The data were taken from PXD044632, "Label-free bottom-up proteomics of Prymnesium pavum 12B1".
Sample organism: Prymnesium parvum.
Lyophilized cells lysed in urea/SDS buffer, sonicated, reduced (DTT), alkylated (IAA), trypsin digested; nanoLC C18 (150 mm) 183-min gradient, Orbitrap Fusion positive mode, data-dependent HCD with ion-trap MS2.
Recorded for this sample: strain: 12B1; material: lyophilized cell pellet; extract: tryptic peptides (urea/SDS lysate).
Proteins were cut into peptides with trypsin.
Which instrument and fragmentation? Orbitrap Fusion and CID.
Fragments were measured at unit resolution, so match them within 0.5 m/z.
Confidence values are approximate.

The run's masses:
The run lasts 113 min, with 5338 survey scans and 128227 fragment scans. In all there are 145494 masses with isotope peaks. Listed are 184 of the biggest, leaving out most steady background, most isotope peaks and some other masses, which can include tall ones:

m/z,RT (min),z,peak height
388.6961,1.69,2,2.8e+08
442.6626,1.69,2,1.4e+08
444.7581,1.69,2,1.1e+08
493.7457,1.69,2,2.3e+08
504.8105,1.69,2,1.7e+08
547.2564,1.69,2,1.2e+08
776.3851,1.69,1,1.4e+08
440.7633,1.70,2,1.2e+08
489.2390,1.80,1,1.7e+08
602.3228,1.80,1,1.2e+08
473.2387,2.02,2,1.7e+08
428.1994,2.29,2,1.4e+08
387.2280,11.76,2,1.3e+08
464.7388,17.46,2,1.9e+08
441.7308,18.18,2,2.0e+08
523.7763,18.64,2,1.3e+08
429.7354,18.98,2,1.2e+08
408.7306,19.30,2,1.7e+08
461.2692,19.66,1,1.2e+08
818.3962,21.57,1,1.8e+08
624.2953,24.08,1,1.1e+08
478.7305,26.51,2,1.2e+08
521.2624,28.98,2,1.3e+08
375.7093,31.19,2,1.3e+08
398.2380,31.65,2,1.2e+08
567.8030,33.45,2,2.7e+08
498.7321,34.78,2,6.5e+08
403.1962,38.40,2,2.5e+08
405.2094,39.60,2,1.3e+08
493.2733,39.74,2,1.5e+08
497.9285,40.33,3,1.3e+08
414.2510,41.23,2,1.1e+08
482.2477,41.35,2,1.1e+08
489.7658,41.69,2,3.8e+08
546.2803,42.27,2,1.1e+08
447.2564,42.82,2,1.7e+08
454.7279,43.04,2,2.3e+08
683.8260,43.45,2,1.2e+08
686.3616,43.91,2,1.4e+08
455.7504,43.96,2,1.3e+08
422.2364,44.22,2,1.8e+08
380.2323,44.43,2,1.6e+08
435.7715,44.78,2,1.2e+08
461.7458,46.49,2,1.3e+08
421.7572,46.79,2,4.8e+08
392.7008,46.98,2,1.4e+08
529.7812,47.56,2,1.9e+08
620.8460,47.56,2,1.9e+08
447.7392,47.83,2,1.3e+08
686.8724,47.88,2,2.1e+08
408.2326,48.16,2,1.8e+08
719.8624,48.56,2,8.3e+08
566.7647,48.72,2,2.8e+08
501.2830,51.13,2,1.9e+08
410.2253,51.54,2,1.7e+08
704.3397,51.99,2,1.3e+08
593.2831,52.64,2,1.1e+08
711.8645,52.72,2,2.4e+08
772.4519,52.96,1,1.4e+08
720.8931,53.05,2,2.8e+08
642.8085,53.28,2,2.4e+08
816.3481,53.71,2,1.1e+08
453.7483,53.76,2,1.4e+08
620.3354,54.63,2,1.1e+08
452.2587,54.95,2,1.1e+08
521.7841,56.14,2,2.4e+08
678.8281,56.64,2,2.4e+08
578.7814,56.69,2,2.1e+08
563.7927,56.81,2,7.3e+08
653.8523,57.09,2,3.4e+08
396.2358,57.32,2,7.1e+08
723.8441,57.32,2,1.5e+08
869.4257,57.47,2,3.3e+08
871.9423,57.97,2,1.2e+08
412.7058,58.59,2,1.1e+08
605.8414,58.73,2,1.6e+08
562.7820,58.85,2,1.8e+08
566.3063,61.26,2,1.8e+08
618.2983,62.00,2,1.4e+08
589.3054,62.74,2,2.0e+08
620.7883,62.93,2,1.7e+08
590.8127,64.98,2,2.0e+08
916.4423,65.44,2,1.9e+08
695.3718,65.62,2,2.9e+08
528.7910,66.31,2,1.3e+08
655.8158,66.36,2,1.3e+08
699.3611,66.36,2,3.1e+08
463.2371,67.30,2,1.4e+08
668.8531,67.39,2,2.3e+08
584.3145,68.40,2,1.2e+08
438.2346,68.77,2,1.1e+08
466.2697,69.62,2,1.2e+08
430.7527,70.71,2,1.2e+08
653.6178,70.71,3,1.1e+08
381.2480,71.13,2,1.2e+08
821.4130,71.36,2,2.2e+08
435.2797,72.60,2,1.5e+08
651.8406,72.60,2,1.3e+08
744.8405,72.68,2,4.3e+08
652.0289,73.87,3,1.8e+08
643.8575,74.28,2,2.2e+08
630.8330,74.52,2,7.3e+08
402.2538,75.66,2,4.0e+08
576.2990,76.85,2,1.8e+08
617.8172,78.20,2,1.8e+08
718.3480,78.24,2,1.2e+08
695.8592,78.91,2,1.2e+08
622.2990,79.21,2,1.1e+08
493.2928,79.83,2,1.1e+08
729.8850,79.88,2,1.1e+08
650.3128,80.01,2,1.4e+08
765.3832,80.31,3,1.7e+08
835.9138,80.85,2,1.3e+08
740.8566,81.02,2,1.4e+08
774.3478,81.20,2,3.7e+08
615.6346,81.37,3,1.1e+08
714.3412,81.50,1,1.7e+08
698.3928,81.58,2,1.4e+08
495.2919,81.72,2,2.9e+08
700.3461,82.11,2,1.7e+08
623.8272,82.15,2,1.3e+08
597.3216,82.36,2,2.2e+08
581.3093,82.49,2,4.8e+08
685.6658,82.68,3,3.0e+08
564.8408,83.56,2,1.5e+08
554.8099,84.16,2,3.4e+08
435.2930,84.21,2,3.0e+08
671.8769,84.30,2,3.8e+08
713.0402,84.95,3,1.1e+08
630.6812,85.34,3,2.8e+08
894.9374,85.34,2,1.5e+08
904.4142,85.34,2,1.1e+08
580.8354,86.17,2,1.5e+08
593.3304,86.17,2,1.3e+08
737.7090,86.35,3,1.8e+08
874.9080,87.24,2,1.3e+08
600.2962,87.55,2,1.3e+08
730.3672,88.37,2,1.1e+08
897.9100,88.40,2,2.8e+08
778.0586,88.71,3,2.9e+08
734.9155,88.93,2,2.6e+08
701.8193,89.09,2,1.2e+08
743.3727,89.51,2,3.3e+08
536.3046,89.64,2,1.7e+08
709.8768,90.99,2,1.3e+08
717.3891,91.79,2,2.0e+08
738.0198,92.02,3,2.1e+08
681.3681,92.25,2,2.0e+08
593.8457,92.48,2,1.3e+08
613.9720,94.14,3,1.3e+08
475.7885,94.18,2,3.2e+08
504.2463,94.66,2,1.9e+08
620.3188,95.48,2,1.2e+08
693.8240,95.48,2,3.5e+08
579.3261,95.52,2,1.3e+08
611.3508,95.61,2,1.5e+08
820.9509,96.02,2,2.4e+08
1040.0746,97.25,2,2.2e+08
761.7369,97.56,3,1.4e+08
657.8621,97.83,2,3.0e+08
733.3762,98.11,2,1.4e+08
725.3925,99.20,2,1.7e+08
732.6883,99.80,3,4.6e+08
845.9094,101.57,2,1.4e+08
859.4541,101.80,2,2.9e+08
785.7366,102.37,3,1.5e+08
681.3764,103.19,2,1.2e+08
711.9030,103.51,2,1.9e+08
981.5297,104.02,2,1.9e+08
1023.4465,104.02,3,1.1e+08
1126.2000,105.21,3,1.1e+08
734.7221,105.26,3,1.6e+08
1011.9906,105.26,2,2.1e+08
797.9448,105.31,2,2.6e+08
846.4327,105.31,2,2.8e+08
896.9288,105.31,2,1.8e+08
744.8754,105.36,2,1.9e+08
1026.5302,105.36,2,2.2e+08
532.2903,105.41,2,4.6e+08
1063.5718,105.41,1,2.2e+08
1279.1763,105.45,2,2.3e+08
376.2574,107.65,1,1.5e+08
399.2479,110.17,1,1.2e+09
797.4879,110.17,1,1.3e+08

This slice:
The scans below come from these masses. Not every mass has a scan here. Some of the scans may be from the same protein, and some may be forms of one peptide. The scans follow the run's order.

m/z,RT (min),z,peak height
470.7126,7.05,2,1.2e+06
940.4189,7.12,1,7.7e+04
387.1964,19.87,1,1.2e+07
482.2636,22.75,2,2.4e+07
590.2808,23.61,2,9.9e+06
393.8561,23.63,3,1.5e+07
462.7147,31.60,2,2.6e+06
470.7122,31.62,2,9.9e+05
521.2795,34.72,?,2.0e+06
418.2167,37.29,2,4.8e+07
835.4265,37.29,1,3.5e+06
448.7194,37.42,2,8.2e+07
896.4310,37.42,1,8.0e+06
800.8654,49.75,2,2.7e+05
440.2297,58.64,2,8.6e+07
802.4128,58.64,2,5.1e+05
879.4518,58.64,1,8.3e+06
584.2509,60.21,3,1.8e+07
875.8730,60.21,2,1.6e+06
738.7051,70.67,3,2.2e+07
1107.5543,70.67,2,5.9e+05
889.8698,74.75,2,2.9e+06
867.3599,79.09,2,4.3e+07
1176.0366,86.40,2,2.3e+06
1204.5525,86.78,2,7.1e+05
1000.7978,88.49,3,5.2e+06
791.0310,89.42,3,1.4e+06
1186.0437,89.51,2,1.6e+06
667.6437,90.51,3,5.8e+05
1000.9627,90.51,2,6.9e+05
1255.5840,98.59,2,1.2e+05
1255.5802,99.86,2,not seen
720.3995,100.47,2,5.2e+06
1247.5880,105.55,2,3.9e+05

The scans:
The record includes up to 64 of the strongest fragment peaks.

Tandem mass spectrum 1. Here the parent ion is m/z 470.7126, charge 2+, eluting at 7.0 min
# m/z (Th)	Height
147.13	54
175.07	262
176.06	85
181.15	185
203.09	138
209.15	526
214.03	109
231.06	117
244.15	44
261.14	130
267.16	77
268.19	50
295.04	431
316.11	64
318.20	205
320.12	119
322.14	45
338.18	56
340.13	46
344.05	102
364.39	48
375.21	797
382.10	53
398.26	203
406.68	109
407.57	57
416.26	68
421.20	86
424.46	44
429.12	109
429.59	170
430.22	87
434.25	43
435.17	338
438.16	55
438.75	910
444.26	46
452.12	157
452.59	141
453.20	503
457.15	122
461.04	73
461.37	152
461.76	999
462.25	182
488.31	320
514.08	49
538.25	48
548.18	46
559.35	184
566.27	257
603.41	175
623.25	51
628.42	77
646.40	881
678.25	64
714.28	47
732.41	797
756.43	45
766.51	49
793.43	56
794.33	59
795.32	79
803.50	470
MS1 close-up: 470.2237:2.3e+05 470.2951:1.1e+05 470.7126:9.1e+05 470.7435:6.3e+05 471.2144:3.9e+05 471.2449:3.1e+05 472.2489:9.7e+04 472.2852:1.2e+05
Assignment: M[Oxidation]M[Oxidation]SALGGNK [0.99]
From: Uncharacterized protein (AB1Y20_008974, A0AB34K2I1)
Annotation: {"y(1)": 147.13, "y(2)-NH3": 244.15, "y(2)": 261.14, "a(2)": 267.16, "b(2)": 295.04, "y(3)": 318.20, "y(4)": 375.21, "b(3)": 382.10, "b(4)-H2O": 435.17, "b(4)": 453.20, "prec-H2O 2+": 461.76, "y(5)": 488.31, "a(5)": 538.25, "b(5)-H2O": 548.18, "y(6)": 559.35, "b(5)": 566.27, "b(6)": 623.25, "y(7)-H2O": 628.42, "y(7)": 646.40, "y(8)": 793.43, "b(8)": 794.33}

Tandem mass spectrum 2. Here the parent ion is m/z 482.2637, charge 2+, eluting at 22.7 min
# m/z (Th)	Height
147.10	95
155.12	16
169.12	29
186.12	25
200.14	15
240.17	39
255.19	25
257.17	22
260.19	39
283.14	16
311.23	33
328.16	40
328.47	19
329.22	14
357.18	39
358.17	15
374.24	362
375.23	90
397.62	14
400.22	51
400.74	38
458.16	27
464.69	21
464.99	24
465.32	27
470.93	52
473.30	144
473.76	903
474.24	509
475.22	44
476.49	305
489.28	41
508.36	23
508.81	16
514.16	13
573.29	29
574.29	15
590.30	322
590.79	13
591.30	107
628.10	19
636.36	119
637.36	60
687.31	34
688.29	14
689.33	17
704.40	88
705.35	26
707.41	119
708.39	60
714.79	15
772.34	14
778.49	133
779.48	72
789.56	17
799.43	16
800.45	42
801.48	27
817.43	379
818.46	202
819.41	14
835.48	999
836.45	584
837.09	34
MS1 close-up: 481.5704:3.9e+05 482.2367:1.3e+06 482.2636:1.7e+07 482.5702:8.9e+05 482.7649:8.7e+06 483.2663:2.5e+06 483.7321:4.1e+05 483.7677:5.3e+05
Assignment: KGAAFDNIK [0.99]
From: Uncharacterized protein (AB1Y20_008974, A0AB34K2I1)
Annotation: {"y(1)": 147.10, "b(2)-NH3": 169.12, "b(2)": 186.12, "b(3)-NH3": 240.17, "b(3)": 257.17, "y(2)": 260.19, "b(4)-NH3": 311.23, "b(4)": 328.16, "y(3)-NH3": 357.18, "y(3)": 374.24, "y(3) iso1": 375.23, "b(5)-NH3": 458.16, "prec-H2O 2+": 473.76, "prec-NH3 2+": 474.24, "y(4)": 489.28, "b(6)-NH3": 573.29, "b(6)-NH3 iso1": 574.29, "b(6)": 590.30, "y(5)": 636.36, "y(5) iso1": 637.36, "b(7)-NH3": 687.31, "b(7)-NH3 iso1": 688.29, "b(7)": 704.40, "b(7) iso1": 705.35, "y(6)": 707.41, "y(6) iso1": 708.39, "y(7)": 778.49, "y(7) iso1": 779.48, "b(8)-NH3": 800.45, "b(8)-NH3 iso1": 801.48, "b(8)": 817.43, "y(8)": 835.48, "y(8) iso1": 836.45}

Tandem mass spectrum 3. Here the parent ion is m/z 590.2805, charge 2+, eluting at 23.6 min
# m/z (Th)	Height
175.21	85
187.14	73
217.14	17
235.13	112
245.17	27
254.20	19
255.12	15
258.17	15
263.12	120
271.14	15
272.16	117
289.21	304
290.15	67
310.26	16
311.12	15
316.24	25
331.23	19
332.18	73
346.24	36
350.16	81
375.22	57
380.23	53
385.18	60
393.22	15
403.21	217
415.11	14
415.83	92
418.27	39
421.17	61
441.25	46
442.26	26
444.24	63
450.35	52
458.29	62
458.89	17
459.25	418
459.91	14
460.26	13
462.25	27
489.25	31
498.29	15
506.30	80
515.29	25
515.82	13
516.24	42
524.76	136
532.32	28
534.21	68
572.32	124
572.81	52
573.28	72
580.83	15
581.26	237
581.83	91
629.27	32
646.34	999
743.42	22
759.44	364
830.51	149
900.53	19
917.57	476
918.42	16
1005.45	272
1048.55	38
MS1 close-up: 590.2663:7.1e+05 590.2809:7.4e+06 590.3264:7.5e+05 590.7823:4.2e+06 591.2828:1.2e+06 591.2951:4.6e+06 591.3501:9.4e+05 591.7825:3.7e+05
Assignment: MMSALGGNKDR [0.99]
From: Uncharacterized protein (AB1Y20_008974, A0AB34K2I1)
Annotation: {"y(1)": 175.21, "a(2)": 235.13, "b(2)-H2O": 245.17, "b(2)": 263.12, "y(2)-H2O": 272.16, "y(2)": 290.15, "b(3)-H2O": 332.18, "b(3)": 350.16, "y(7) 2+": 380.23, "b(4)-H2O": 403.21, "y(8) 2+": 415.83, "y(3)": 418.27, "b(4)": 421.17, "y(9) 2+": 459.25, "a(5)": 506.30, "y(4)-NH3": 515.29, "b(5)-H2O": 516.24, "y(10) 2+": 524.76, "y(4)": 532.32, "b(5)": 534.21, "y(5)-NH3": 572.32, "prec-H2O 2+": 581.26, "y(6)-NH3": 629.27, "y(6)": 646.34, "y(7)": 759.44, "y(8)": 830.51, "y(9)": 917.57, "y(9) iso1": 918.42, "b(10)": 1005.45, "y(10)": 1048.55}

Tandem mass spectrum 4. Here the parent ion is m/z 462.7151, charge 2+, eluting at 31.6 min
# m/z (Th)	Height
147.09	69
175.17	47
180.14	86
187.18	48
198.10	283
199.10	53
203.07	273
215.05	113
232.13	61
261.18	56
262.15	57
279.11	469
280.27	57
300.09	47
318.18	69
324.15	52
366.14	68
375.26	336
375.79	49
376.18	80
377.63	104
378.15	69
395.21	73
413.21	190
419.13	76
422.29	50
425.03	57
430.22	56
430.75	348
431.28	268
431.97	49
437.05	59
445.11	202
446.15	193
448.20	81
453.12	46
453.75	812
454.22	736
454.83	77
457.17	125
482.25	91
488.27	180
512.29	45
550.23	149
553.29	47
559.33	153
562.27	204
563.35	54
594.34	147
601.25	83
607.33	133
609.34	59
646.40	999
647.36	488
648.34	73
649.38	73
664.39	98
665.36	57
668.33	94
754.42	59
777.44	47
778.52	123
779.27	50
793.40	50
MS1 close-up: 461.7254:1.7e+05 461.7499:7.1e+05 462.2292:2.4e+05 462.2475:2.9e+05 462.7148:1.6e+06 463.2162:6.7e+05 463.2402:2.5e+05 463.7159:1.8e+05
Against scan 1, the neutral mass is about 16.00 Da lighter. Recurring here: scan 1's y(1), y(3), y(4), y(5), y(6), y(7) and y(8). Moved by the same mass: that scan's b(2) to 279.11, b(3) to 366.14, b(5) to 550.23, b(6) to 607.33.
Assignment: MM[Oxidation]SALGGNK [0.60]; else M[Oxidation]MSALGGNK [0.40]
From: Uncharacterized protein (AB1Y20_008974, A0AB34K2I1)
Annotation for the leading candidate: {"y(1)": 147.09, "b(2)": 279.11, "y(3)": 318.18, "b(3)": 366.14, "y(4)": 375.26, "b(4)-H2O": 419.13, "prec-H2O 2+": 453.75, "y(5)": 488.27, "b(5)": 550.23, "y(6)": 559.33, "b(6)": 607.33, "y(7)": 646.40, "y(7) iso1": 647.36, "b(7)": 664.39, "y(8)": 793.40}

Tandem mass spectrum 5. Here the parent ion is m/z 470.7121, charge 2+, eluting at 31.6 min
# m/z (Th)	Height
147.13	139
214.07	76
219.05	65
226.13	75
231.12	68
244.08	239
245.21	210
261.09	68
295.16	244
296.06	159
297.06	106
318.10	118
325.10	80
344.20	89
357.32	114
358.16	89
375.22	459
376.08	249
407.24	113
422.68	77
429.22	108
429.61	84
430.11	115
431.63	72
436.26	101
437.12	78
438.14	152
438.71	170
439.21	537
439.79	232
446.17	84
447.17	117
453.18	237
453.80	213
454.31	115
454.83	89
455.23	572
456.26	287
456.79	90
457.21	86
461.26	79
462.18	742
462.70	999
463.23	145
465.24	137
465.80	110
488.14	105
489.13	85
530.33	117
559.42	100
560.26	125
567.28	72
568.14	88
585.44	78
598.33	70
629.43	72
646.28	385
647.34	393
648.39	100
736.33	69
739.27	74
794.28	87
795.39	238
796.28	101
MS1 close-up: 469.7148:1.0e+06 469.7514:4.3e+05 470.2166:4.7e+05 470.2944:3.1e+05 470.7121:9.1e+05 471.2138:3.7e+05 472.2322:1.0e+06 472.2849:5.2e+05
Same precursor as scan 1, but 25 min later. The peaks in common include that scan's b(4), b(8), y(1), y(2), y(3), y(4), y(6) and y(7).
Assignment: M[Oxidation]M[Oxidation]SALGGNK [0.99]
From: Uncharacterized protein (AB1Y20_008974, A0AB34K2I1)
Annotation: {"y(1)": 147.13, "y(2)": 261.09, "b(2)": 295.16, "y(3)": 318.10, "y(4)": 375.22, "b(4)": 453.18, "y(6)": 559.42, "y(7)-NH3": 629.43, "y(7)": 646.28, "b(8)": 794.28}

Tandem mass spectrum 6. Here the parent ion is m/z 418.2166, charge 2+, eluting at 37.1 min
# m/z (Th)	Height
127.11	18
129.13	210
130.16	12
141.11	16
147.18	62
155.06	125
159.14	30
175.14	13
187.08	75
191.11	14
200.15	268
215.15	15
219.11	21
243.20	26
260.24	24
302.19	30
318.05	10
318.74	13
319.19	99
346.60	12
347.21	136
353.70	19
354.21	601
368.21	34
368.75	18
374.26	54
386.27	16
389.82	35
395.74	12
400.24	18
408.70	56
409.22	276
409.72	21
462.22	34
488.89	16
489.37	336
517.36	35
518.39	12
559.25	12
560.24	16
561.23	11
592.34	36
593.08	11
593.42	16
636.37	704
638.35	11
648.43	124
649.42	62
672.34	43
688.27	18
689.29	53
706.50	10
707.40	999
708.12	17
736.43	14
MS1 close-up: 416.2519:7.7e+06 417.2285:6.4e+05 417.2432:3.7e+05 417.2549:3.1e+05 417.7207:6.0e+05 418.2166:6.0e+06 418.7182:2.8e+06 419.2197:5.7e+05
Compared with scan 2, this peptide measures about 128.09 Da lighter. Recurring here: scan 2's y(1), y(2), y(3), y(4), y(5) and y(6). Moved by the same mass: scan 2's b(3) to 129.13 (b(2) here), b(4) to 200.15 (b(3) here), b(6) to 462.22 (b(5) here).
Assignment: GAAFDNIK [0.99]
From: Uncharacterized protein (AB1Y20_008974, A0AB34K2I1)
Annotation: {"b(2)": 129.13, "y(1)": 147.18, "b(3)": 200.15, "y(2)-NH3": 243.20, "y(2)": 260.24, "b(4)": 347.21, "y(6) 2+": 354.21, "y(3)": 374.26, "y(7) 2+": 389.82, "prec-H2O 2+": 409.22, "b(5)": 462.22, "y(4)": 489.37, "y(5)": 636.37, "b(7)-NH3": 672.34, "y(6)": 707.40}

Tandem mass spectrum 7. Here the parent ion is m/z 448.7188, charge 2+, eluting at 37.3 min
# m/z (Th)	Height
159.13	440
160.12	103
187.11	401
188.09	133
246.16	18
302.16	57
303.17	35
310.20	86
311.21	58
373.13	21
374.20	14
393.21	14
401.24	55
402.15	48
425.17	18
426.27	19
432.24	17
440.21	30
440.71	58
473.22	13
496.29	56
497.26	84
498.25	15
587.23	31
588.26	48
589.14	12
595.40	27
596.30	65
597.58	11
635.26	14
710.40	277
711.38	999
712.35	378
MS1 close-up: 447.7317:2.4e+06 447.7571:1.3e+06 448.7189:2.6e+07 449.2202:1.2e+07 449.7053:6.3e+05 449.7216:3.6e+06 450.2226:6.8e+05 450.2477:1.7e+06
Assignment: SVDVADYK [0.99]
From: Uncharacterized protein (AB1Y20_008974, A0AB34K2I1)
Annotation: {"a(2)": 159.13, "b(2)": 187.11, "b(3)": 302.16, "y(2)": 310.20, "b(4)": 401.24, "y(4)": 496.29, "b(6)": 587.23, "y(5)": 595.40, "y(6)": 710.40}

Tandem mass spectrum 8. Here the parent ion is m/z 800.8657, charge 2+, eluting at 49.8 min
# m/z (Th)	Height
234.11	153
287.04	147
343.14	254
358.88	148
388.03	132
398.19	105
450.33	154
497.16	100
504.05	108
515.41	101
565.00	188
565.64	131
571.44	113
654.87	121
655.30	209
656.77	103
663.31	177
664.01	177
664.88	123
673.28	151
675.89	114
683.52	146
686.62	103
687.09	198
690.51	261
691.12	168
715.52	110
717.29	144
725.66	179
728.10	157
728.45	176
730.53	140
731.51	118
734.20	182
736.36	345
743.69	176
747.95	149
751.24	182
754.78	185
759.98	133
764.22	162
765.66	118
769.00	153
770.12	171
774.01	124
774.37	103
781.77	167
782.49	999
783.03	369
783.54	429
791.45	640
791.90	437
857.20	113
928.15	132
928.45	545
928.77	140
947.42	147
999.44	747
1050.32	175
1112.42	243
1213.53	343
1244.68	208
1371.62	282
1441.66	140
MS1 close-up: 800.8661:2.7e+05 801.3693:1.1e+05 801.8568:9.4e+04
Assignment: TQGTTLAAEYDTDSK [0.99]
From: Uncharacterized protein (AB1Y20_008974, A0AB34K2I1)
Annotation: {"y(2)": 234.11, "b(3)": 287.04, "b(4)": 388.03, "y(4)": 450.33, "y(5)": 565.00, "b(7)-H2O": 655.30, "b(7)": 673.28, "y(13) 2+": 686.62, "y(6)": 728.45, "prec-H2O 2+": 791.45, "y(7)": 857.20, "y(8)": 928.45, "y(9)": 999.44, "y(10)": 1112.42, "y(11)": 1213.53, "y(13)": 1371.62}

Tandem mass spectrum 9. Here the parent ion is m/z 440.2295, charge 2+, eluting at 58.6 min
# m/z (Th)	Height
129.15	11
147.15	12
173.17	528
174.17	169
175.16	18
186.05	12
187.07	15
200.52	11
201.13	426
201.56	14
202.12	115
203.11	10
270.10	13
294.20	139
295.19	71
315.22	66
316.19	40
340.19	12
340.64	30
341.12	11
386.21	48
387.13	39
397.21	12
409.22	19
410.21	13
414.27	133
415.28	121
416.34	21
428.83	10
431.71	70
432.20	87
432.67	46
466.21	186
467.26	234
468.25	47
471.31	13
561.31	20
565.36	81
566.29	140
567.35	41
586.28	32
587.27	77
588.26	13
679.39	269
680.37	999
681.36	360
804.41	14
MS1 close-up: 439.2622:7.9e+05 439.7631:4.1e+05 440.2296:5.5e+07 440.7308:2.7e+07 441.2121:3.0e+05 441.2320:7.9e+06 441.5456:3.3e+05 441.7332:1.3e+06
Assignment: SLNVGDFK [0.99]
From: Uncharacterized protein (AB1Y20_008974, A0AB34K2I1)
Annotation: {"y(1)": 147.15, "a(2)": 173.17, "b(2)": 201.13, "y(2)": 294.20, "b(3)": 315.22, "a(4)": 386.21, "y(3)": 409.22, "b(4)": 414.27, "prec-NH3 2+": 432.20, "y(4)": 466.21, "b(5)": 471.31, "y(5)": 565.36, "b(6)": 586.28, "y(6)": 679.39}

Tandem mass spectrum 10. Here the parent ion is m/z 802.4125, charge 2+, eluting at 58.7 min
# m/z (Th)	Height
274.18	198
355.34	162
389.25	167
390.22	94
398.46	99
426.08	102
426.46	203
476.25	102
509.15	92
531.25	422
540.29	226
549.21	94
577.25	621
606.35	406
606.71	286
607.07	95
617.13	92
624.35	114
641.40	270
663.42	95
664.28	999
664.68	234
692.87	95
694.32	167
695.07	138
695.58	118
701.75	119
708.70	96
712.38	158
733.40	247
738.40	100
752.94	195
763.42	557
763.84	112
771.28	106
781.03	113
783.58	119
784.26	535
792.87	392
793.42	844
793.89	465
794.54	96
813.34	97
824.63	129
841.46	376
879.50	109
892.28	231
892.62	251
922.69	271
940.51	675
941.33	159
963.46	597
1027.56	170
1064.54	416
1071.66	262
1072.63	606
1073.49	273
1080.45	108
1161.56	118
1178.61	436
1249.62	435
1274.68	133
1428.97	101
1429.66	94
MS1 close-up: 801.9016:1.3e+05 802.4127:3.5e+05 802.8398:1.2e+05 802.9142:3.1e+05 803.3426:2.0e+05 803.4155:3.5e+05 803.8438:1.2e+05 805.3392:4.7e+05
Assignment: AVLAANTAEVSTSDVR [0.99]
From: Uncharacterized protein (AB1Y20_008974, A0AB34K2I1)
Annotation: {"y(2)": 274.18, "b(4)": 355.34, "y(3)": 389.25, "y(4)": 476.25, "b(6)": 540.29, "y(5)": 577.25, "b(7)-NH3": 624.35, "b(7)": 641.40, "y(6)": 664.28, "b(8)-H2O": 694.32, "b(8)": 712.38, "y(7)": 763.42, "prec-H2O 2+": 793.42, "b(9)": 841.46, "b(10)": 940.51, "b(10) iso1": 941.33, "y(9)": 963.46, "b(11)": 1027.56, "y(10)": 1064.54, "y(11)-NH3": 1161.56, "y(11)": 1178.61, "y(12)": 1249.62, "b(15)": 1429.66}

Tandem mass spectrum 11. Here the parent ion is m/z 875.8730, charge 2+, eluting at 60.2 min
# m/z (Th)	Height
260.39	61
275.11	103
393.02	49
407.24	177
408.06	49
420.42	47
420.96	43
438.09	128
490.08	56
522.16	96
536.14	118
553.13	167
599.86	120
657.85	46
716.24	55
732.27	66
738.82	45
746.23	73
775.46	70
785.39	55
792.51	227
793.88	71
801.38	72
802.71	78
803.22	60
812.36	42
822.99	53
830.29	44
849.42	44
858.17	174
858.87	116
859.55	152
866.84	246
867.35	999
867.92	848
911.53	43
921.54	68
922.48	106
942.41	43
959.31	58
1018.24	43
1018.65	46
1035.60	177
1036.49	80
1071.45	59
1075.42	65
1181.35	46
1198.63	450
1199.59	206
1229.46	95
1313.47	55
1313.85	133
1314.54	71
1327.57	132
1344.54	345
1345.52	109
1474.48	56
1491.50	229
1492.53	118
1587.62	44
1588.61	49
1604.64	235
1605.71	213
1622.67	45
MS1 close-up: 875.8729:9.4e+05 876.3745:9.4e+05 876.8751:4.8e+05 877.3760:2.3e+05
Assignment: C[Carbamidomethyl]NYDYNENRDFLK [0.99]
From: Uncharacterized protein (AB1Y20_008974, A0AB34K2I1)
Annotation: {"y(2)": 260.39, "b(2)": 275.11, "y(3)": 407.24, "y(3) iso1": 408.06, "b(3)": 438.09, "y(4)": 522.16, "b(4)-NH3": 536.14, "b(4)": 553.13, "y(9) 2+": 599.86, "b(5)": 716.24, "y(11) 2+": 738.82, "y(6)-NH3": 775.46, "y(6)": 792.51, "b(6)-H2O": 812.36, "b(6)": 830.29, "prec-H2O 2+": 867.35, "y(7)": 921.54, "b(7)-NH3": 942.41, "b(7)": 959.31, "y(8)-NH3": 1018.65, "y(8)": 1035.60, "y(8) iso1": 1036.49, "y(9)": 1198.63, "y(9) iso1": 1199.59, "b(9)": 1229.46, "b(10)-NH3": 1327.57, "b(10)": 1344.54, "b(10) iso1": 1345.52, "b(11)-NH3": 1474.48, "b(11)": 1491.50, "b(11) iso1": 1492.53, "b(12)-NH3": 1587.62, "b(12)-NH3 iso1": 1588.61, "b(12)": 1604.64, "b(12) iso1": 1605.71}

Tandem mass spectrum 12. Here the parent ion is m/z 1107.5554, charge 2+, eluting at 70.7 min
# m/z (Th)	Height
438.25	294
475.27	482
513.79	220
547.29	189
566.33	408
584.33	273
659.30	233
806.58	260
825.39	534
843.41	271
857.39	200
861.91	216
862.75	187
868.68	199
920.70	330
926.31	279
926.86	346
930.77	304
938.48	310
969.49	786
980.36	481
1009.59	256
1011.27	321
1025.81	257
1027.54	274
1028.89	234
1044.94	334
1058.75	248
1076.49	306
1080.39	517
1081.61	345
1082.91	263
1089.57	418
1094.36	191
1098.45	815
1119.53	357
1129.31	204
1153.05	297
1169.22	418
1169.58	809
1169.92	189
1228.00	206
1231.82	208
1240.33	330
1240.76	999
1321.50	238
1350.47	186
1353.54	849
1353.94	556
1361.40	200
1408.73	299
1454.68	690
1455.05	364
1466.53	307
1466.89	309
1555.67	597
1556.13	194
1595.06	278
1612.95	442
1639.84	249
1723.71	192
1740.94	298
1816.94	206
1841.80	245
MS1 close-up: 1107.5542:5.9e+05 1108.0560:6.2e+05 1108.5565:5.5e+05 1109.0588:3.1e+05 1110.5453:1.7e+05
Assignment: LSATTQGTTLAAEYDTDSKLK [0.99]
From: Uncharacterized protein (AB1Y20_008974, A0AB34K2I1)
Annotation: {"y(4)": 475.27, "b(6)-H2O": 584.33, "b(7)": 659.30, "y(7)": 806.58, "b(9)-H2O": 843.41, "y(16)-H2O 2+": 861.91, "y(8)": 969.49, "b(11)-H2O": 1027.54, "y(10)": 1169.58, "y(11)": 1240.76, "y(12)": 1353.54, "b(14)": 1408.73, "y(13)": 1454.68, "y(14)": 1555.67, "y(15)": 1612.95, "y(16)-NH3": 1723.71, "y(16)": 1740.94, "y(17)": 1841.80}

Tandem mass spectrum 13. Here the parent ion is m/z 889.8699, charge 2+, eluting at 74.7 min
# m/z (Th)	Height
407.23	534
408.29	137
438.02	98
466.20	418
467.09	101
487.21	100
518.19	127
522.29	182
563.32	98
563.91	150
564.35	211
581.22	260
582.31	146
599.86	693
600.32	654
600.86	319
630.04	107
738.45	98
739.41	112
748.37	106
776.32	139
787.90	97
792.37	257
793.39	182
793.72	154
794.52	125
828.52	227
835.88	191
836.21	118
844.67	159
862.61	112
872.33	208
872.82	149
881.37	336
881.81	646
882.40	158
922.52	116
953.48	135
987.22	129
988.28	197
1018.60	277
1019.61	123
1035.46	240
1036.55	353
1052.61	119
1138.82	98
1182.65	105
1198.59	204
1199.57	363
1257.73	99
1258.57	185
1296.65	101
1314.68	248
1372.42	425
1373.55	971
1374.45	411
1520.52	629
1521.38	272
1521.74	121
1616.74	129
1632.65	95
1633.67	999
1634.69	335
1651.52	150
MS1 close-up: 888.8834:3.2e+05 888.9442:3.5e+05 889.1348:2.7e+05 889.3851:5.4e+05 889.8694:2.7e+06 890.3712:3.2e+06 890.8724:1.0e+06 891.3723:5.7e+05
Relative to scan 11, this peptide measures about 27.99 Da heavier. The peaks in common include that scan's y(3), y(4), y(6), y(8), y(9) and y(9) 2+. Shifted by that mass: scan 11's b(3) to 466.20, b(4) to 581.22, b(7) to 987.22, b(10) to 1372.42, b(12) to 1632.65.
Assignment: [Formyl]-C[Carbamidomethyl]NYDYNENRDFLK [0.90]
From: Uncharacterized protein (AB1Y20_008974, A0AB34K2I1)
Annotation: {"y(3)": 407.23, "y(3) iso1": 408.29, "a(3)": 438.02, "b(3)": 466.20, "b(3) iso1": 467.09, "y(8) 2+": 518.19, "y(4)": 522.29, "b(4)": 581.22, "y(9) 2+": 599.86, "y(6)": 792.37, "prec-NH3 2+": 881.81, "b(7)": 987.22, "y(8)": 1035.46, "y(9)": 1198.59, "b(10)": 1372.42, "b(12)": 1632.65}

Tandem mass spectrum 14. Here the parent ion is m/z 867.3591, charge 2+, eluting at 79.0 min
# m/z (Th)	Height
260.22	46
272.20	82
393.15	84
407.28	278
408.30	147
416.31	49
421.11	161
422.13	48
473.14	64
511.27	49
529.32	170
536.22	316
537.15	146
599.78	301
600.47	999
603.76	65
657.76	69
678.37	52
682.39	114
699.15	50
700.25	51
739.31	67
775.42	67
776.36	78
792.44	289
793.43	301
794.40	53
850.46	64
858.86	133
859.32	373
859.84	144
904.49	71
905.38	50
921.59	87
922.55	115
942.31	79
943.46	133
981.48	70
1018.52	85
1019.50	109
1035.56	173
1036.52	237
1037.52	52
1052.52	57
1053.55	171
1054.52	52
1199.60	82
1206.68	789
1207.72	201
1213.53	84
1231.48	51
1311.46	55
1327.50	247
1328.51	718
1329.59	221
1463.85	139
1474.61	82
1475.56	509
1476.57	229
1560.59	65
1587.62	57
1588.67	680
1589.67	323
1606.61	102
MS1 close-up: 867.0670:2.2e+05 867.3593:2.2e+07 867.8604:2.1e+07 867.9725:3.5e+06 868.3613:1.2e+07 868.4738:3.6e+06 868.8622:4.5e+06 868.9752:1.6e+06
Compared with scan 11, this peptide measures about 17.03 Da lighter. The peaks in common include that scan's y(2), y(3), y(6), y(7), y(8), y(9) 2+ and y(11) 2+. Moved by the same mass: scan 11's b(3) to 421.11, b(4) to 536.22, b(5) to 699.15, b(7) to 942.31, b(10) to 1327.50.
Assignment: C[Pyro-carbamidomethyl]NYDYNENRDFLK [0.75]
From: Uncharacterized protein (AB1Y20_008974, A0AB34K2I1), if the peptide is right
Annotation: {"y(2)": 260.22, "a(3)": 393.15, "y(3)": 407.28, "b(3)": 421.11, "b(3) iso1": 422.13, "b(4)": 536.22, "b(4) iso1": 537.15, "y(9) 2+": 599.78, "y(5)": 678.37, "b(5)": 699.15, "y(11) 2+": 739.31, "y(6)-NH3": 775.42, "y(6)": 792.44, "prec-NH3 2+": 859.32, "y(7)-NH3": 904.49, "y(7)-NH3 iso1": 905.38, "y(7)": 921.59, "b(7)": 942.31, "y(8)-NH3": 1018.52, "y(8)": 1035.56, "b(10)": 1327.50, "b(11)": 1474.61, "b(12)": 1587.62}

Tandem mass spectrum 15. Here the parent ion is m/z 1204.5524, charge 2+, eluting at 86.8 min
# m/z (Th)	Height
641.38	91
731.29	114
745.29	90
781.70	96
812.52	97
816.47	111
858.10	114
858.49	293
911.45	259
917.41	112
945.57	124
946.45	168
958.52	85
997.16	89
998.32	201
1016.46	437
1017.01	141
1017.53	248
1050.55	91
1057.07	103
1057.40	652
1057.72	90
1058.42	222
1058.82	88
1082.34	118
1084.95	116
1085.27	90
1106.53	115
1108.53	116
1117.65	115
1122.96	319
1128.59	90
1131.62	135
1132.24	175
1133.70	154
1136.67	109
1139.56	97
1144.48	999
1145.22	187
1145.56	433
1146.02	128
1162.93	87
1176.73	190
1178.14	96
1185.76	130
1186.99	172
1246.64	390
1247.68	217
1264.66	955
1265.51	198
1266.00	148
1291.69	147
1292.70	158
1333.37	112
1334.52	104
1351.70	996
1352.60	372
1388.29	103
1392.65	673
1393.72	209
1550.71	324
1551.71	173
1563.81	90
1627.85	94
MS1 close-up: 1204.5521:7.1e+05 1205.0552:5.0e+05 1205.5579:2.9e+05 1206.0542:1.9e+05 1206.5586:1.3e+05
Assignment: SLEDGKEVSATFSPNDNELEVQ [0.99]
From: Uncharacterized protein (AB1Y20_008974, A0AB34K2I1)
Annotation: {"y(6)": 731.29, "b(8)": 858.49, "a(9)": 917.41, "b(10)": 1016.46, "y(9)": 1057.40, "b(11)": 1117.65, "y(10)": 1144.48, "b(12)-H2O": 1246.64, "b(12)-H2O iso1": 1247.68, "b(12)": 1264.66, "b(12) iso1": 1265.51, "y(11)": 1291.69, "b(13)": 1351.70, "b(13) iso1": 1352.60, "y(12)": 1392.65, "y(12) iso1": 1393.72, "y(14)": 1550.71, "y(14) iso1": 1551.71}

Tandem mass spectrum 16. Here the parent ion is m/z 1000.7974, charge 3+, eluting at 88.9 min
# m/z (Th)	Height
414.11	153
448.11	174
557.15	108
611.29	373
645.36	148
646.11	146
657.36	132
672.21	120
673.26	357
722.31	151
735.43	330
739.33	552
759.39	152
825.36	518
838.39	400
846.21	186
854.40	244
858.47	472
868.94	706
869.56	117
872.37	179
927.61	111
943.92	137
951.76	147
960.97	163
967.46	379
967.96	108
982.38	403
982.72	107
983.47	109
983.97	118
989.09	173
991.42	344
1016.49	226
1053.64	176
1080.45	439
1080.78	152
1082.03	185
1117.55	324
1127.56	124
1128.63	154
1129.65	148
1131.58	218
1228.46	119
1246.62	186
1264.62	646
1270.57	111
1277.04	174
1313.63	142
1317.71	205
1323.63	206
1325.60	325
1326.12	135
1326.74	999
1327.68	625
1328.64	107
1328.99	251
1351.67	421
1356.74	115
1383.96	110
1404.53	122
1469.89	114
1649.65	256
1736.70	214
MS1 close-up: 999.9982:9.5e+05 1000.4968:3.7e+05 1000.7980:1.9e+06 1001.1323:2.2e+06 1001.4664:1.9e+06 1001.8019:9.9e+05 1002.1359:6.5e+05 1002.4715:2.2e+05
Relative to scan 15, this peptide measures about 592.28 Da heavier. Recurring here: that scan's b(8), b(10), b(11), b(12) and b(13). Moved by the same mass: scan 15's y(6) to 1323.63 (y(11) here), y(9) to 1649.65 (y(14) here), y(10) to 1736.70 (y(15) here).
Assignment: SLEDGKEVSATFSPNDNELEVQYVDSK [0.99]
From: Uncharacterized protein (AB1Y20_008974, A0AB34K2I1)
Annotation: {"y(4)": 448.11, "y(5)": 611.29, "y(6)-NH3": 722.31, "y(6)": 739.33, "b(7)": 759.39, "y(14) 2+": 825.36, "y(7)": 838.39, "b(8)": 858.47, "y(15) 2+": 868.94, "b(18) 2+": 960.97, "y(8)": 967.46, "y(17)-H2O 2+": 983.97, "b(10)": 1016.49, "y(9)": 1080.45, "b(20) 2+": 1082.03, "b(11)": 1117.55, "b(21) 2+": 1131.58, "b(12)-H2O": 1246.62, "b(12)": 1264.62, "b(23) 2+": 1277.04, "b(24)-H2O 2+": 1317.71, "y(11)": 1323.63, "b(24) 2+": 1326.74, "b(13)": 1351.67, "y(14)": 1649.65, "y(15)": 1736.70}

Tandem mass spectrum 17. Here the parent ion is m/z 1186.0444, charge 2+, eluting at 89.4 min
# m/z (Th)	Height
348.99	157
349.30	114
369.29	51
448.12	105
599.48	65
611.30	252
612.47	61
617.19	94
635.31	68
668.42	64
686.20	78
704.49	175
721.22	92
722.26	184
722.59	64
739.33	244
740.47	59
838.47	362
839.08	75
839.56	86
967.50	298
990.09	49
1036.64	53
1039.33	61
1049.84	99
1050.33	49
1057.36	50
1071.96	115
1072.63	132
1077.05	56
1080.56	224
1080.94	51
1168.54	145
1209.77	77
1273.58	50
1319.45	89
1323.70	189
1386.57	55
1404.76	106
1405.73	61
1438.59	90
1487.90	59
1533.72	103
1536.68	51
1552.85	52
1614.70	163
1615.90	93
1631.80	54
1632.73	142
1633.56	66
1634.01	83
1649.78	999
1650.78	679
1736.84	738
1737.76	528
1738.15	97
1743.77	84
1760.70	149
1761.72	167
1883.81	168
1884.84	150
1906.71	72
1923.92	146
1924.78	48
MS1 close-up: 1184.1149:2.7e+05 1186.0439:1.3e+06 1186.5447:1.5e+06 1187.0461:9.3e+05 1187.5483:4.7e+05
Relative to scan 16, the neutral mass is about 629.30 Da lighter. Shared peaks include scan 16's y(5), y(6), y(7), y(8), y(9), y(11), y(14) and y(15). Shifted by that mass: that scan's b(12) to 635.31 (b(6) here), b(13) to 722.26 (b(7) here).
Assignment: EVSATFSPNDNELEVQYVDSK [0.99]
From: Uncharacterized protein (AB1Y20_008974, A0AB34K2I1)
Annotation: {"y(3)": 348.99, "b(4)-H2O": 369.29, "y(4)": 448.12, "y(5)": 611.30, "y(5) iso1": 612.47, "b(6)-H2O": 617.19, "b(6)": 635.31, "b(7)": 722.26, "y(6)": 739.33, "y(6) iso1": 740.47, "y(7)": 838.47, "y(8)": 967.50, "y(19) 2+": 1071.96, "y(9)": 1080.56, "y(10)": 1209.77, "b(12)-H2O": 1273.58, "y(11)": 1323.70, "b(13)-H2O": 1386.57, "b(13)": 1404.76, "b(13) iso1": 1405.73, "y(12)": 1438.59, "b(14)": 1533.72, "y(13)": 1552.85, "b(15)-H2O": 1614.70, "b(15)-H2O iso1": 1615.90, "y(14)-H2O": 1631.80, "b(15)": 1632.73, "b(15) iso1": 1633.56, "y(14)": 1649.78, "y(14) iso1": 1650.78, "y(15)": 1736.84, "y(15) iso1": 1737.76, "b(16)-NH3": 1743.77, "b(16)": 1760.70, "b(16) iso1": 1761.72, "y(16)": 1883.81, "y(16) iso1": 1884.84, "b(17)-NH3": 1906.71, "b(17)": 1923.92, "b(17) iso1": 1924.78}

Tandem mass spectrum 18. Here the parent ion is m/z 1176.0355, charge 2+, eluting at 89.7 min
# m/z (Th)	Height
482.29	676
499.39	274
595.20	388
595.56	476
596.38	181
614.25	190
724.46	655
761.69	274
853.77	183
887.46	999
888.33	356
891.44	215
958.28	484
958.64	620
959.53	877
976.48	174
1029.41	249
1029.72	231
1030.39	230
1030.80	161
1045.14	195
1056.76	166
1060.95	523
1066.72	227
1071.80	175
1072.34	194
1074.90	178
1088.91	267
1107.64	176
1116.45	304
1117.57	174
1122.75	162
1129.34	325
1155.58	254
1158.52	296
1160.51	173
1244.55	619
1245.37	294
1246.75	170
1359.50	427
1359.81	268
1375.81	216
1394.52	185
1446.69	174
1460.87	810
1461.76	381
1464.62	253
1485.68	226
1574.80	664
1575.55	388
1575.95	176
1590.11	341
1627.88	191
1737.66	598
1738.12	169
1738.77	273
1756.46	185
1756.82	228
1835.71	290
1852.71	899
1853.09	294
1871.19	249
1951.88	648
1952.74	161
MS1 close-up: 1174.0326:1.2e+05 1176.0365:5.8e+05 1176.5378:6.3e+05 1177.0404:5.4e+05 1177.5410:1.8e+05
Assignment: ISAQVDYNTDAGSAAYELGYSR [0.99]
From: Uncharacterized protein (AB1Y20_008974, A0AB34K2I1)
Annotation: {"y(4)": 482.29, "b(5)": 499.39, "y(5)": 595.56, "b(6)": 614.25, "y(6)": 724.46, "y(7)": 887.46, "y(7) iso1": 888.33, "b(8)": 891.44, "y(8)": 958.64, "y(18) 2+": 976.48, "y(9)": 1029.41, "b(10)": 1107.64, "y(10)": 1116.45, "y(10) iso1": 1117.57, "y(11)-H2O": 1155.58, "b(11)-H2O": 1160.51, "y(12)": 1244.55, "y(12) iso1": 1245.37, "y(13)": 1359.50, "b(15)-H2O": 1446.69, "y(14)": 1460.87, "y(14) iso1": 1461.76, "b(15)": 1464.62, "y(15)": 1574.80, "b(16)": 1627.88, "y(16)": 1737.66, "b(17)": 1756.82, "y(17)-NH3": 1835.71, "y(17)": 1852.71, "y(18)": 1951.88, "y(18) iso1": 1952.74}

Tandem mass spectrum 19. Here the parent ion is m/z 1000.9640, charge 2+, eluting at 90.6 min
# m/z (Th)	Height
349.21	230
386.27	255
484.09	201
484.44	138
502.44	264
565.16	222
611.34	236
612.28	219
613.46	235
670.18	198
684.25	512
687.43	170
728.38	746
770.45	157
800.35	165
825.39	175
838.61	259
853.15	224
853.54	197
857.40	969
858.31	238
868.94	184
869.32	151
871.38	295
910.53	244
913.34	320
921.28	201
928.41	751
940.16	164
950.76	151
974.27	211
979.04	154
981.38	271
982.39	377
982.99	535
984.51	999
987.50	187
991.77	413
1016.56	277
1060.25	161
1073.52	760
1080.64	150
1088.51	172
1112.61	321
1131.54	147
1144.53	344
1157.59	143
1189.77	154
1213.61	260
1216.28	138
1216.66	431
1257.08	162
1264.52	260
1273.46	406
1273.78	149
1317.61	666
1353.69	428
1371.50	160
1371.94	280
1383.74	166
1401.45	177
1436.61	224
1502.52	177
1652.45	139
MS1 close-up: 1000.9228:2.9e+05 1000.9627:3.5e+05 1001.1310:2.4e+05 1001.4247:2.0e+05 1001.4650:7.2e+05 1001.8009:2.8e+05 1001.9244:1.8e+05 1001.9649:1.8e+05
Relative to scan 8, this peptide measures about 400.20 Da heavier. The peaks in common include that scan's y(5), y(6), y(7), y(8), y(10), y(11) and y(13). Moved by the same mass: that scan's b(3) to 687.43 (b(7) here), b(7) to 1073.52 (b(11) here).
Assignment: [Formyl]-LSATTQGTTLAAEYDTDSK [0.85]
From: Uncharacterized protein (AB1Y20_008974, A0AB34K2I1)
Annotation: {"y(3)": 349.21, "b(5)-H2O": 484.09, "b(5)": 502.44, "y(5)": 565.16, "b(6)-NH3": 613.46, "b(7)-NH3": 670.18, "b(7)": 687.43, "y(6)": 728.38, "b(8)-H2O": 770.45, "y(7)": 857.40, "y(7) iso1": 858.31, "b(9)-H2O": 871.38, "y(8)": 928.41, "y(9)-H2O": 981.38, "b(10)-H2O": 984.51, "prec-H2O 2+": 991.77, "b(11)": 1073.52, "y(10)": 1112.61, "b(12)": 1144.53, "y(11)": 1213.61, "b(13)": 1273.46, "y(13)": 1371.50, "b(14)": 1436.61}

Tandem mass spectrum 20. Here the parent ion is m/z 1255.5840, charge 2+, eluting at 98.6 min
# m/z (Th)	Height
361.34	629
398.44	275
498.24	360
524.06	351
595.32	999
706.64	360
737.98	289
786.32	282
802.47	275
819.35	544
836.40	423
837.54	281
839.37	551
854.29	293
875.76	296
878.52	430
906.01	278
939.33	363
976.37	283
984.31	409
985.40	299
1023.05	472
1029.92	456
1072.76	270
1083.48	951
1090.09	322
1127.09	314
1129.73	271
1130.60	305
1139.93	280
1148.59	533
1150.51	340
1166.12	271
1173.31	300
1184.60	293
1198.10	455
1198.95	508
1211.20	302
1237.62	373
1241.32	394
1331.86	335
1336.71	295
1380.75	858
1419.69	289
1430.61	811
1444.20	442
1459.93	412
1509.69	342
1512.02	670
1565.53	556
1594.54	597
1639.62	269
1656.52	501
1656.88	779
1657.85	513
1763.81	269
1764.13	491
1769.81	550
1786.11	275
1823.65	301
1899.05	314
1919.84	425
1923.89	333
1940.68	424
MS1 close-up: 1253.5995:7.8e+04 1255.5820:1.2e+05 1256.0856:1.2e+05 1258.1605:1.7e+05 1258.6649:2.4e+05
Assignment: DVNLQGNLM[Oxidation]EGSGDDLQLAYDVK [0.99]
From: Uncharacterized protein (AB1Y20_008974, A0AB34K2I1)
Annotation: {"y(3)": 361.34, "y(4)": 524.06, "y(5)": 595.32, "y(7)": 836.40, "b(8)": 854.29, "b(10)": 1130.60, "y(21) 2+": 1148.59, "y(22) 2+": 1198.10, "y(13)": 1380.75, "y(14)": 1509.69, "y(15)-NH3": 1639.62, "y(15)": 1656.88, "y(15) iso1": 1657.85, "y(16)": 1769.81, "y(18)": 1940.68}

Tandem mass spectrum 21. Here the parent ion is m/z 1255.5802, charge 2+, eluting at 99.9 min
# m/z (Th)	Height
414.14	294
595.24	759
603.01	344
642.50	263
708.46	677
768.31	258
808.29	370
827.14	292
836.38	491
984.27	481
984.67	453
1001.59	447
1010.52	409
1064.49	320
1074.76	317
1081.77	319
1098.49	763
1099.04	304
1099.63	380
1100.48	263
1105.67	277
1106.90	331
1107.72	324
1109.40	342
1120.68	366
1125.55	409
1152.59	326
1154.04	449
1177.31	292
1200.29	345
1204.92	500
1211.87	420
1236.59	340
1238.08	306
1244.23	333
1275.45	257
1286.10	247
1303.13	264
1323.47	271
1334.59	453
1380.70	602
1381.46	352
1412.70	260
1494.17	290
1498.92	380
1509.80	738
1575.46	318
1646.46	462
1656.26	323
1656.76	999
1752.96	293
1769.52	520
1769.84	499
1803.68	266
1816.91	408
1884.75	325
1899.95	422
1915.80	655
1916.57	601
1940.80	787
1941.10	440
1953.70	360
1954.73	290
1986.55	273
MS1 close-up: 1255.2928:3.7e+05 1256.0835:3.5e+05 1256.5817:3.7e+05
The same precursor as scan 20. The peaks in common include that scan's y(5), y(7), y(13), y(14), y(15), y(16) and y(18).
Assignment: DVNLQGNLM[Oxidation]EGSGDDLQLAYDVK [0.99]
From: Uncharacterized protein (AB1Y20_008974, A0AB34K2I1)
Annotation: {"a(4)": 414.14, "y(5)": 595.24, "y(6)": 708.46, "y(7)": 836.38, "b(9)": 1001.59, "y(9)": 1064.49, "y(11)": 1236.59, "y(12)": 1323.47, "y(13)": 1380.70, "y(14)": 1509.80, "y(15)": 1656.76, "y(16)-NH3": 1752.96, "y(16)": 1769.84, "b(18)": 1915.80, "y(18)": 1940.80}

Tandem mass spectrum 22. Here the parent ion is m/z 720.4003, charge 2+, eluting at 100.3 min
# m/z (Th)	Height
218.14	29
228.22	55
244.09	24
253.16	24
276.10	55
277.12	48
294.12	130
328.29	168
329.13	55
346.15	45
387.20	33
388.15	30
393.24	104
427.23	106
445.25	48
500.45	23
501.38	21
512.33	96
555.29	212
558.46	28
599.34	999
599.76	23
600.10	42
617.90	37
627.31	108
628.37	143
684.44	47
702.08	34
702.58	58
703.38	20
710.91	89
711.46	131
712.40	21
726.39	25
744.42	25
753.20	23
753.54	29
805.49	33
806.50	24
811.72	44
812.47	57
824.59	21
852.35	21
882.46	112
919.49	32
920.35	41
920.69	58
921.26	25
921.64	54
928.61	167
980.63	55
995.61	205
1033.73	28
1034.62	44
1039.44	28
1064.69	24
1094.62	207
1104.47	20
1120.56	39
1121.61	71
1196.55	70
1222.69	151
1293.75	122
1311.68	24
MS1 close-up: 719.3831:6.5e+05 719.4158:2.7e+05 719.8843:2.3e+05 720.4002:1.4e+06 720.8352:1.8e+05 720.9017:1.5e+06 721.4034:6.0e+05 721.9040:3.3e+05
Assignment: [Formyl]-VDLRPSWLVQAK [0.85]
From: Uncharacterized protein (AB1Y20_008974, A0AB34K2I1)
Annotation: {"y(2)": 218.14, "y(3)-H2O or a(3)": 328.29, "y(3)": 346.15, "y(4)-H2O": 427.23, "y(4)": 445.25, "b(4)": 512.33, "y(5)": 558.46, "y(10) 2+": 599.34, "prec-H2O 2+": 711.46, "y(6)": 744.42, "b(7)": 882.46, "y(8)": 928.61, "b(8)": 995.61, "b(9)": 1094.62, "b(10)": 1222.69, "b(11)": 1293.75}

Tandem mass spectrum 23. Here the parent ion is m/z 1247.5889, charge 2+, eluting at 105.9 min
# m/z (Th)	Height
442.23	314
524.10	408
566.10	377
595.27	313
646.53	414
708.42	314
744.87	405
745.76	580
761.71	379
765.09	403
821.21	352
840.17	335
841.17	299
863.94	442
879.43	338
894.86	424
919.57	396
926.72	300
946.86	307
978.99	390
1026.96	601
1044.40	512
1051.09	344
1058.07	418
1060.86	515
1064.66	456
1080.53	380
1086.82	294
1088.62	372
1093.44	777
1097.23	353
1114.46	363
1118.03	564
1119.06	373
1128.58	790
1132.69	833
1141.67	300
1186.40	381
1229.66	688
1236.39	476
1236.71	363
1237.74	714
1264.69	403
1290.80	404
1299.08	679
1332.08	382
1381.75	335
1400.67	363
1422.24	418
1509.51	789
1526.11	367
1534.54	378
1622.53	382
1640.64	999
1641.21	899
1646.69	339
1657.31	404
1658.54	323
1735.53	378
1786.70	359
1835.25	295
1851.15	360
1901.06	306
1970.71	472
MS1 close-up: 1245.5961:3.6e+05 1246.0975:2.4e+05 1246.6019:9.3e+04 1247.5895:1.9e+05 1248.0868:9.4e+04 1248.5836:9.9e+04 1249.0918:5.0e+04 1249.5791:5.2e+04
Compared with scan 21, this peptide measures about 15.98 Da lighter. The peaks in common include that scan's y(5), y(6), y(9), y(11) and y(14). Moved by the same mass: that scan's y(15) to 1640.64.
Assignment: DVNLQGNLMEGSGDDLQLAYDVK [0.90]
From: Uncharacterized protein (AB1Y20_008974, A0AB34K2I1)
Annotation: {"b(4)": 442.23, "y(4)": 524.10, "y(5)": 595.27, "y(6)": 708.42, "y(19) 2+": 1026.96, "y(9)": 1064.66, "b(10)": 1114.46, "y(11)": 1236.39, "y(14)": 1509.51, "y(15)": 1640.64, "b(17)": 1786.70, "b(19)": 1970.71}

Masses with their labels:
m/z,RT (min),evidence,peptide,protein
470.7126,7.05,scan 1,M[Oxidation]M[Oxidation]SALGGNK,Uncharacterized protein (A0AB34K2I1)
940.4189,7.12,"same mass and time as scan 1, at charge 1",M[Oxidation]M[Oxidation]SALGGNK,Uncharacterized protein (A0AB34K2I1)
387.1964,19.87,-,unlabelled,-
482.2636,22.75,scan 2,KGAAFDNIK,Uncharacterized protein (A0AB34K2I1)
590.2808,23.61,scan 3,MMSALGGNKDR,Uncharacterized protein (A0AB34K2I1)
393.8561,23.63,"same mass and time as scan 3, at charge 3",MMSALGGNKDR,Uncharacterized protein (A0AB34K2I1)
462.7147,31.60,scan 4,MM[Oxidation]SALGGNK (site uncertain),Uncharacterized protein (A0AB34K2I1)
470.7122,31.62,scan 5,M[Oxidation]M[Oxidation]SALGGNK,Uncharacterized protein (A0AB34K2I1)
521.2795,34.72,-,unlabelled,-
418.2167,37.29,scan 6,GAAFDNIK,Uncharacterized protein (A0AB34K2I1)
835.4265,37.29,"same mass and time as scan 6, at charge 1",GAAFDNIK,Uncharacterized protein (A0AB34K2I1)
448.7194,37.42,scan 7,SVDVADYK,Uncharacterized protein (A0AB34K2I1)
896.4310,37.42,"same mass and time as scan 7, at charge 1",SVDVADYK,Uncharacterized protein (A0AB34K2I1)
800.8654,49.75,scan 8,TQGTTLAAEYDTDSK,Uncharacterized protein (A0AB34K2I1)
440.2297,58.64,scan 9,SLNVGDFK,Uncharacterized protein (A0AB34K2I1)
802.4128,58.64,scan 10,AVLAANTAEVSTSDVR,Uncharacterized protein (A0AB34K2I1)
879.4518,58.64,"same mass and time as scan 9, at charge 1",SLNVGDFK,Uncharacterized protein (A0AB34K2I1)
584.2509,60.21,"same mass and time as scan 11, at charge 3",C[Carbamidomethyl]NYDYNENRDFLK,Uncharacterized protein (A0AB34K2I1)
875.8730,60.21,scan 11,C[Carbamidomethyl]NYDYNENRDFLK,Uncharacterized protein (A0AB34K2I1)
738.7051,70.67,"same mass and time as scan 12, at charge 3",LSATTQGTTLAAEYDTDSKLK,Uncharacterized protein (A0AB34K2I1)
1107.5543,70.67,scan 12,LSATTQGTTLAAEYDTDSKLK,Uncharacterized protein (A0AB34K2I1)
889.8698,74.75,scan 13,[Formyl]-C[Carbamidomethyl]NYDYNENRDFLK,Uncharacterized protein (A0AB34K2I1)
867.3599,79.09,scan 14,C[Pyro-carbamidomethyl]NYDYNENRDFLK (uncertain),"Uncharacterized protein (A0AB34K2I1), if the peptide is right"
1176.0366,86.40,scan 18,ISAQVDYNTDAGSAAYELGYSR,Uncharacterized protein (A0AB34K2I1)
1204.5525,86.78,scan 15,SLEDGKEVSATFSPNDNELEVQ,Uncharacterized protein (A0AB34K2I1)
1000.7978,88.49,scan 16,SLEDGKEVSATFSPNDNELEVQYVDSK,Uncharacterized protein (A0AB34K2I1)
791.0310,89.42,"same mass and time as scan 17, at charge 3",EVSATFSPNDNELEVQYVDSK,Uncharacterized protein (A0AB34K2I1)
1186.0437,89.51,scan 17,EVSATFSPNDNELEVQYVDSK,Uncharacterized protein (A0AB34K2I1)
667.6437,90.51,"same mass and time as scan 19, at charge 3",[Formyl]-LSATTQGTTLAAEYDTDSK,Uncharacterized protein (A0AB34K2I1)
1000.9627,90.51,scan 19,[Formyl]-LSATTQGTTLAAEYDTDSK,Uncharacterized protein (A0AB34K2I1)
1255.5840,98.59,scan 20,DVNLQGNLM[Oxidation]EGSGDDLQLAYDVK,Uncharacterized protein (A0AB34K2I1)
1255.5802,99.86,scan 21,DVNLQGNLM[Oxidation]EGSGDDLQLAYDVK,Uncharacterized protein (A0AB34K2I1)
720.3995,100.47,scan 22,[Formyl]-VDLRPSWLVQAK,Uncharacterized protein (A0AB34K2I1)
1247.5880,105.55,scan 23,DVNLQGNLMEGSGDDLQLAYDVK,Uncharacterized protein (A0AB34K2I1)

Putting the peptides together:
- Scans 1, 2, 3, 4, 5, 6, 7, 8, 9, 10, 11, 12, 13, 15, 16, 17, 18, 19, 20, 21, 22 and 23: 17 peptides of Uncharacterized protein (AB1Y20_008974, A0AB34K2I1). These scans cover residues 11-35, 41-48, 53-88, 100-120, 127-146 and 152-211 of its 245 residues. Scan 14 may belong here too.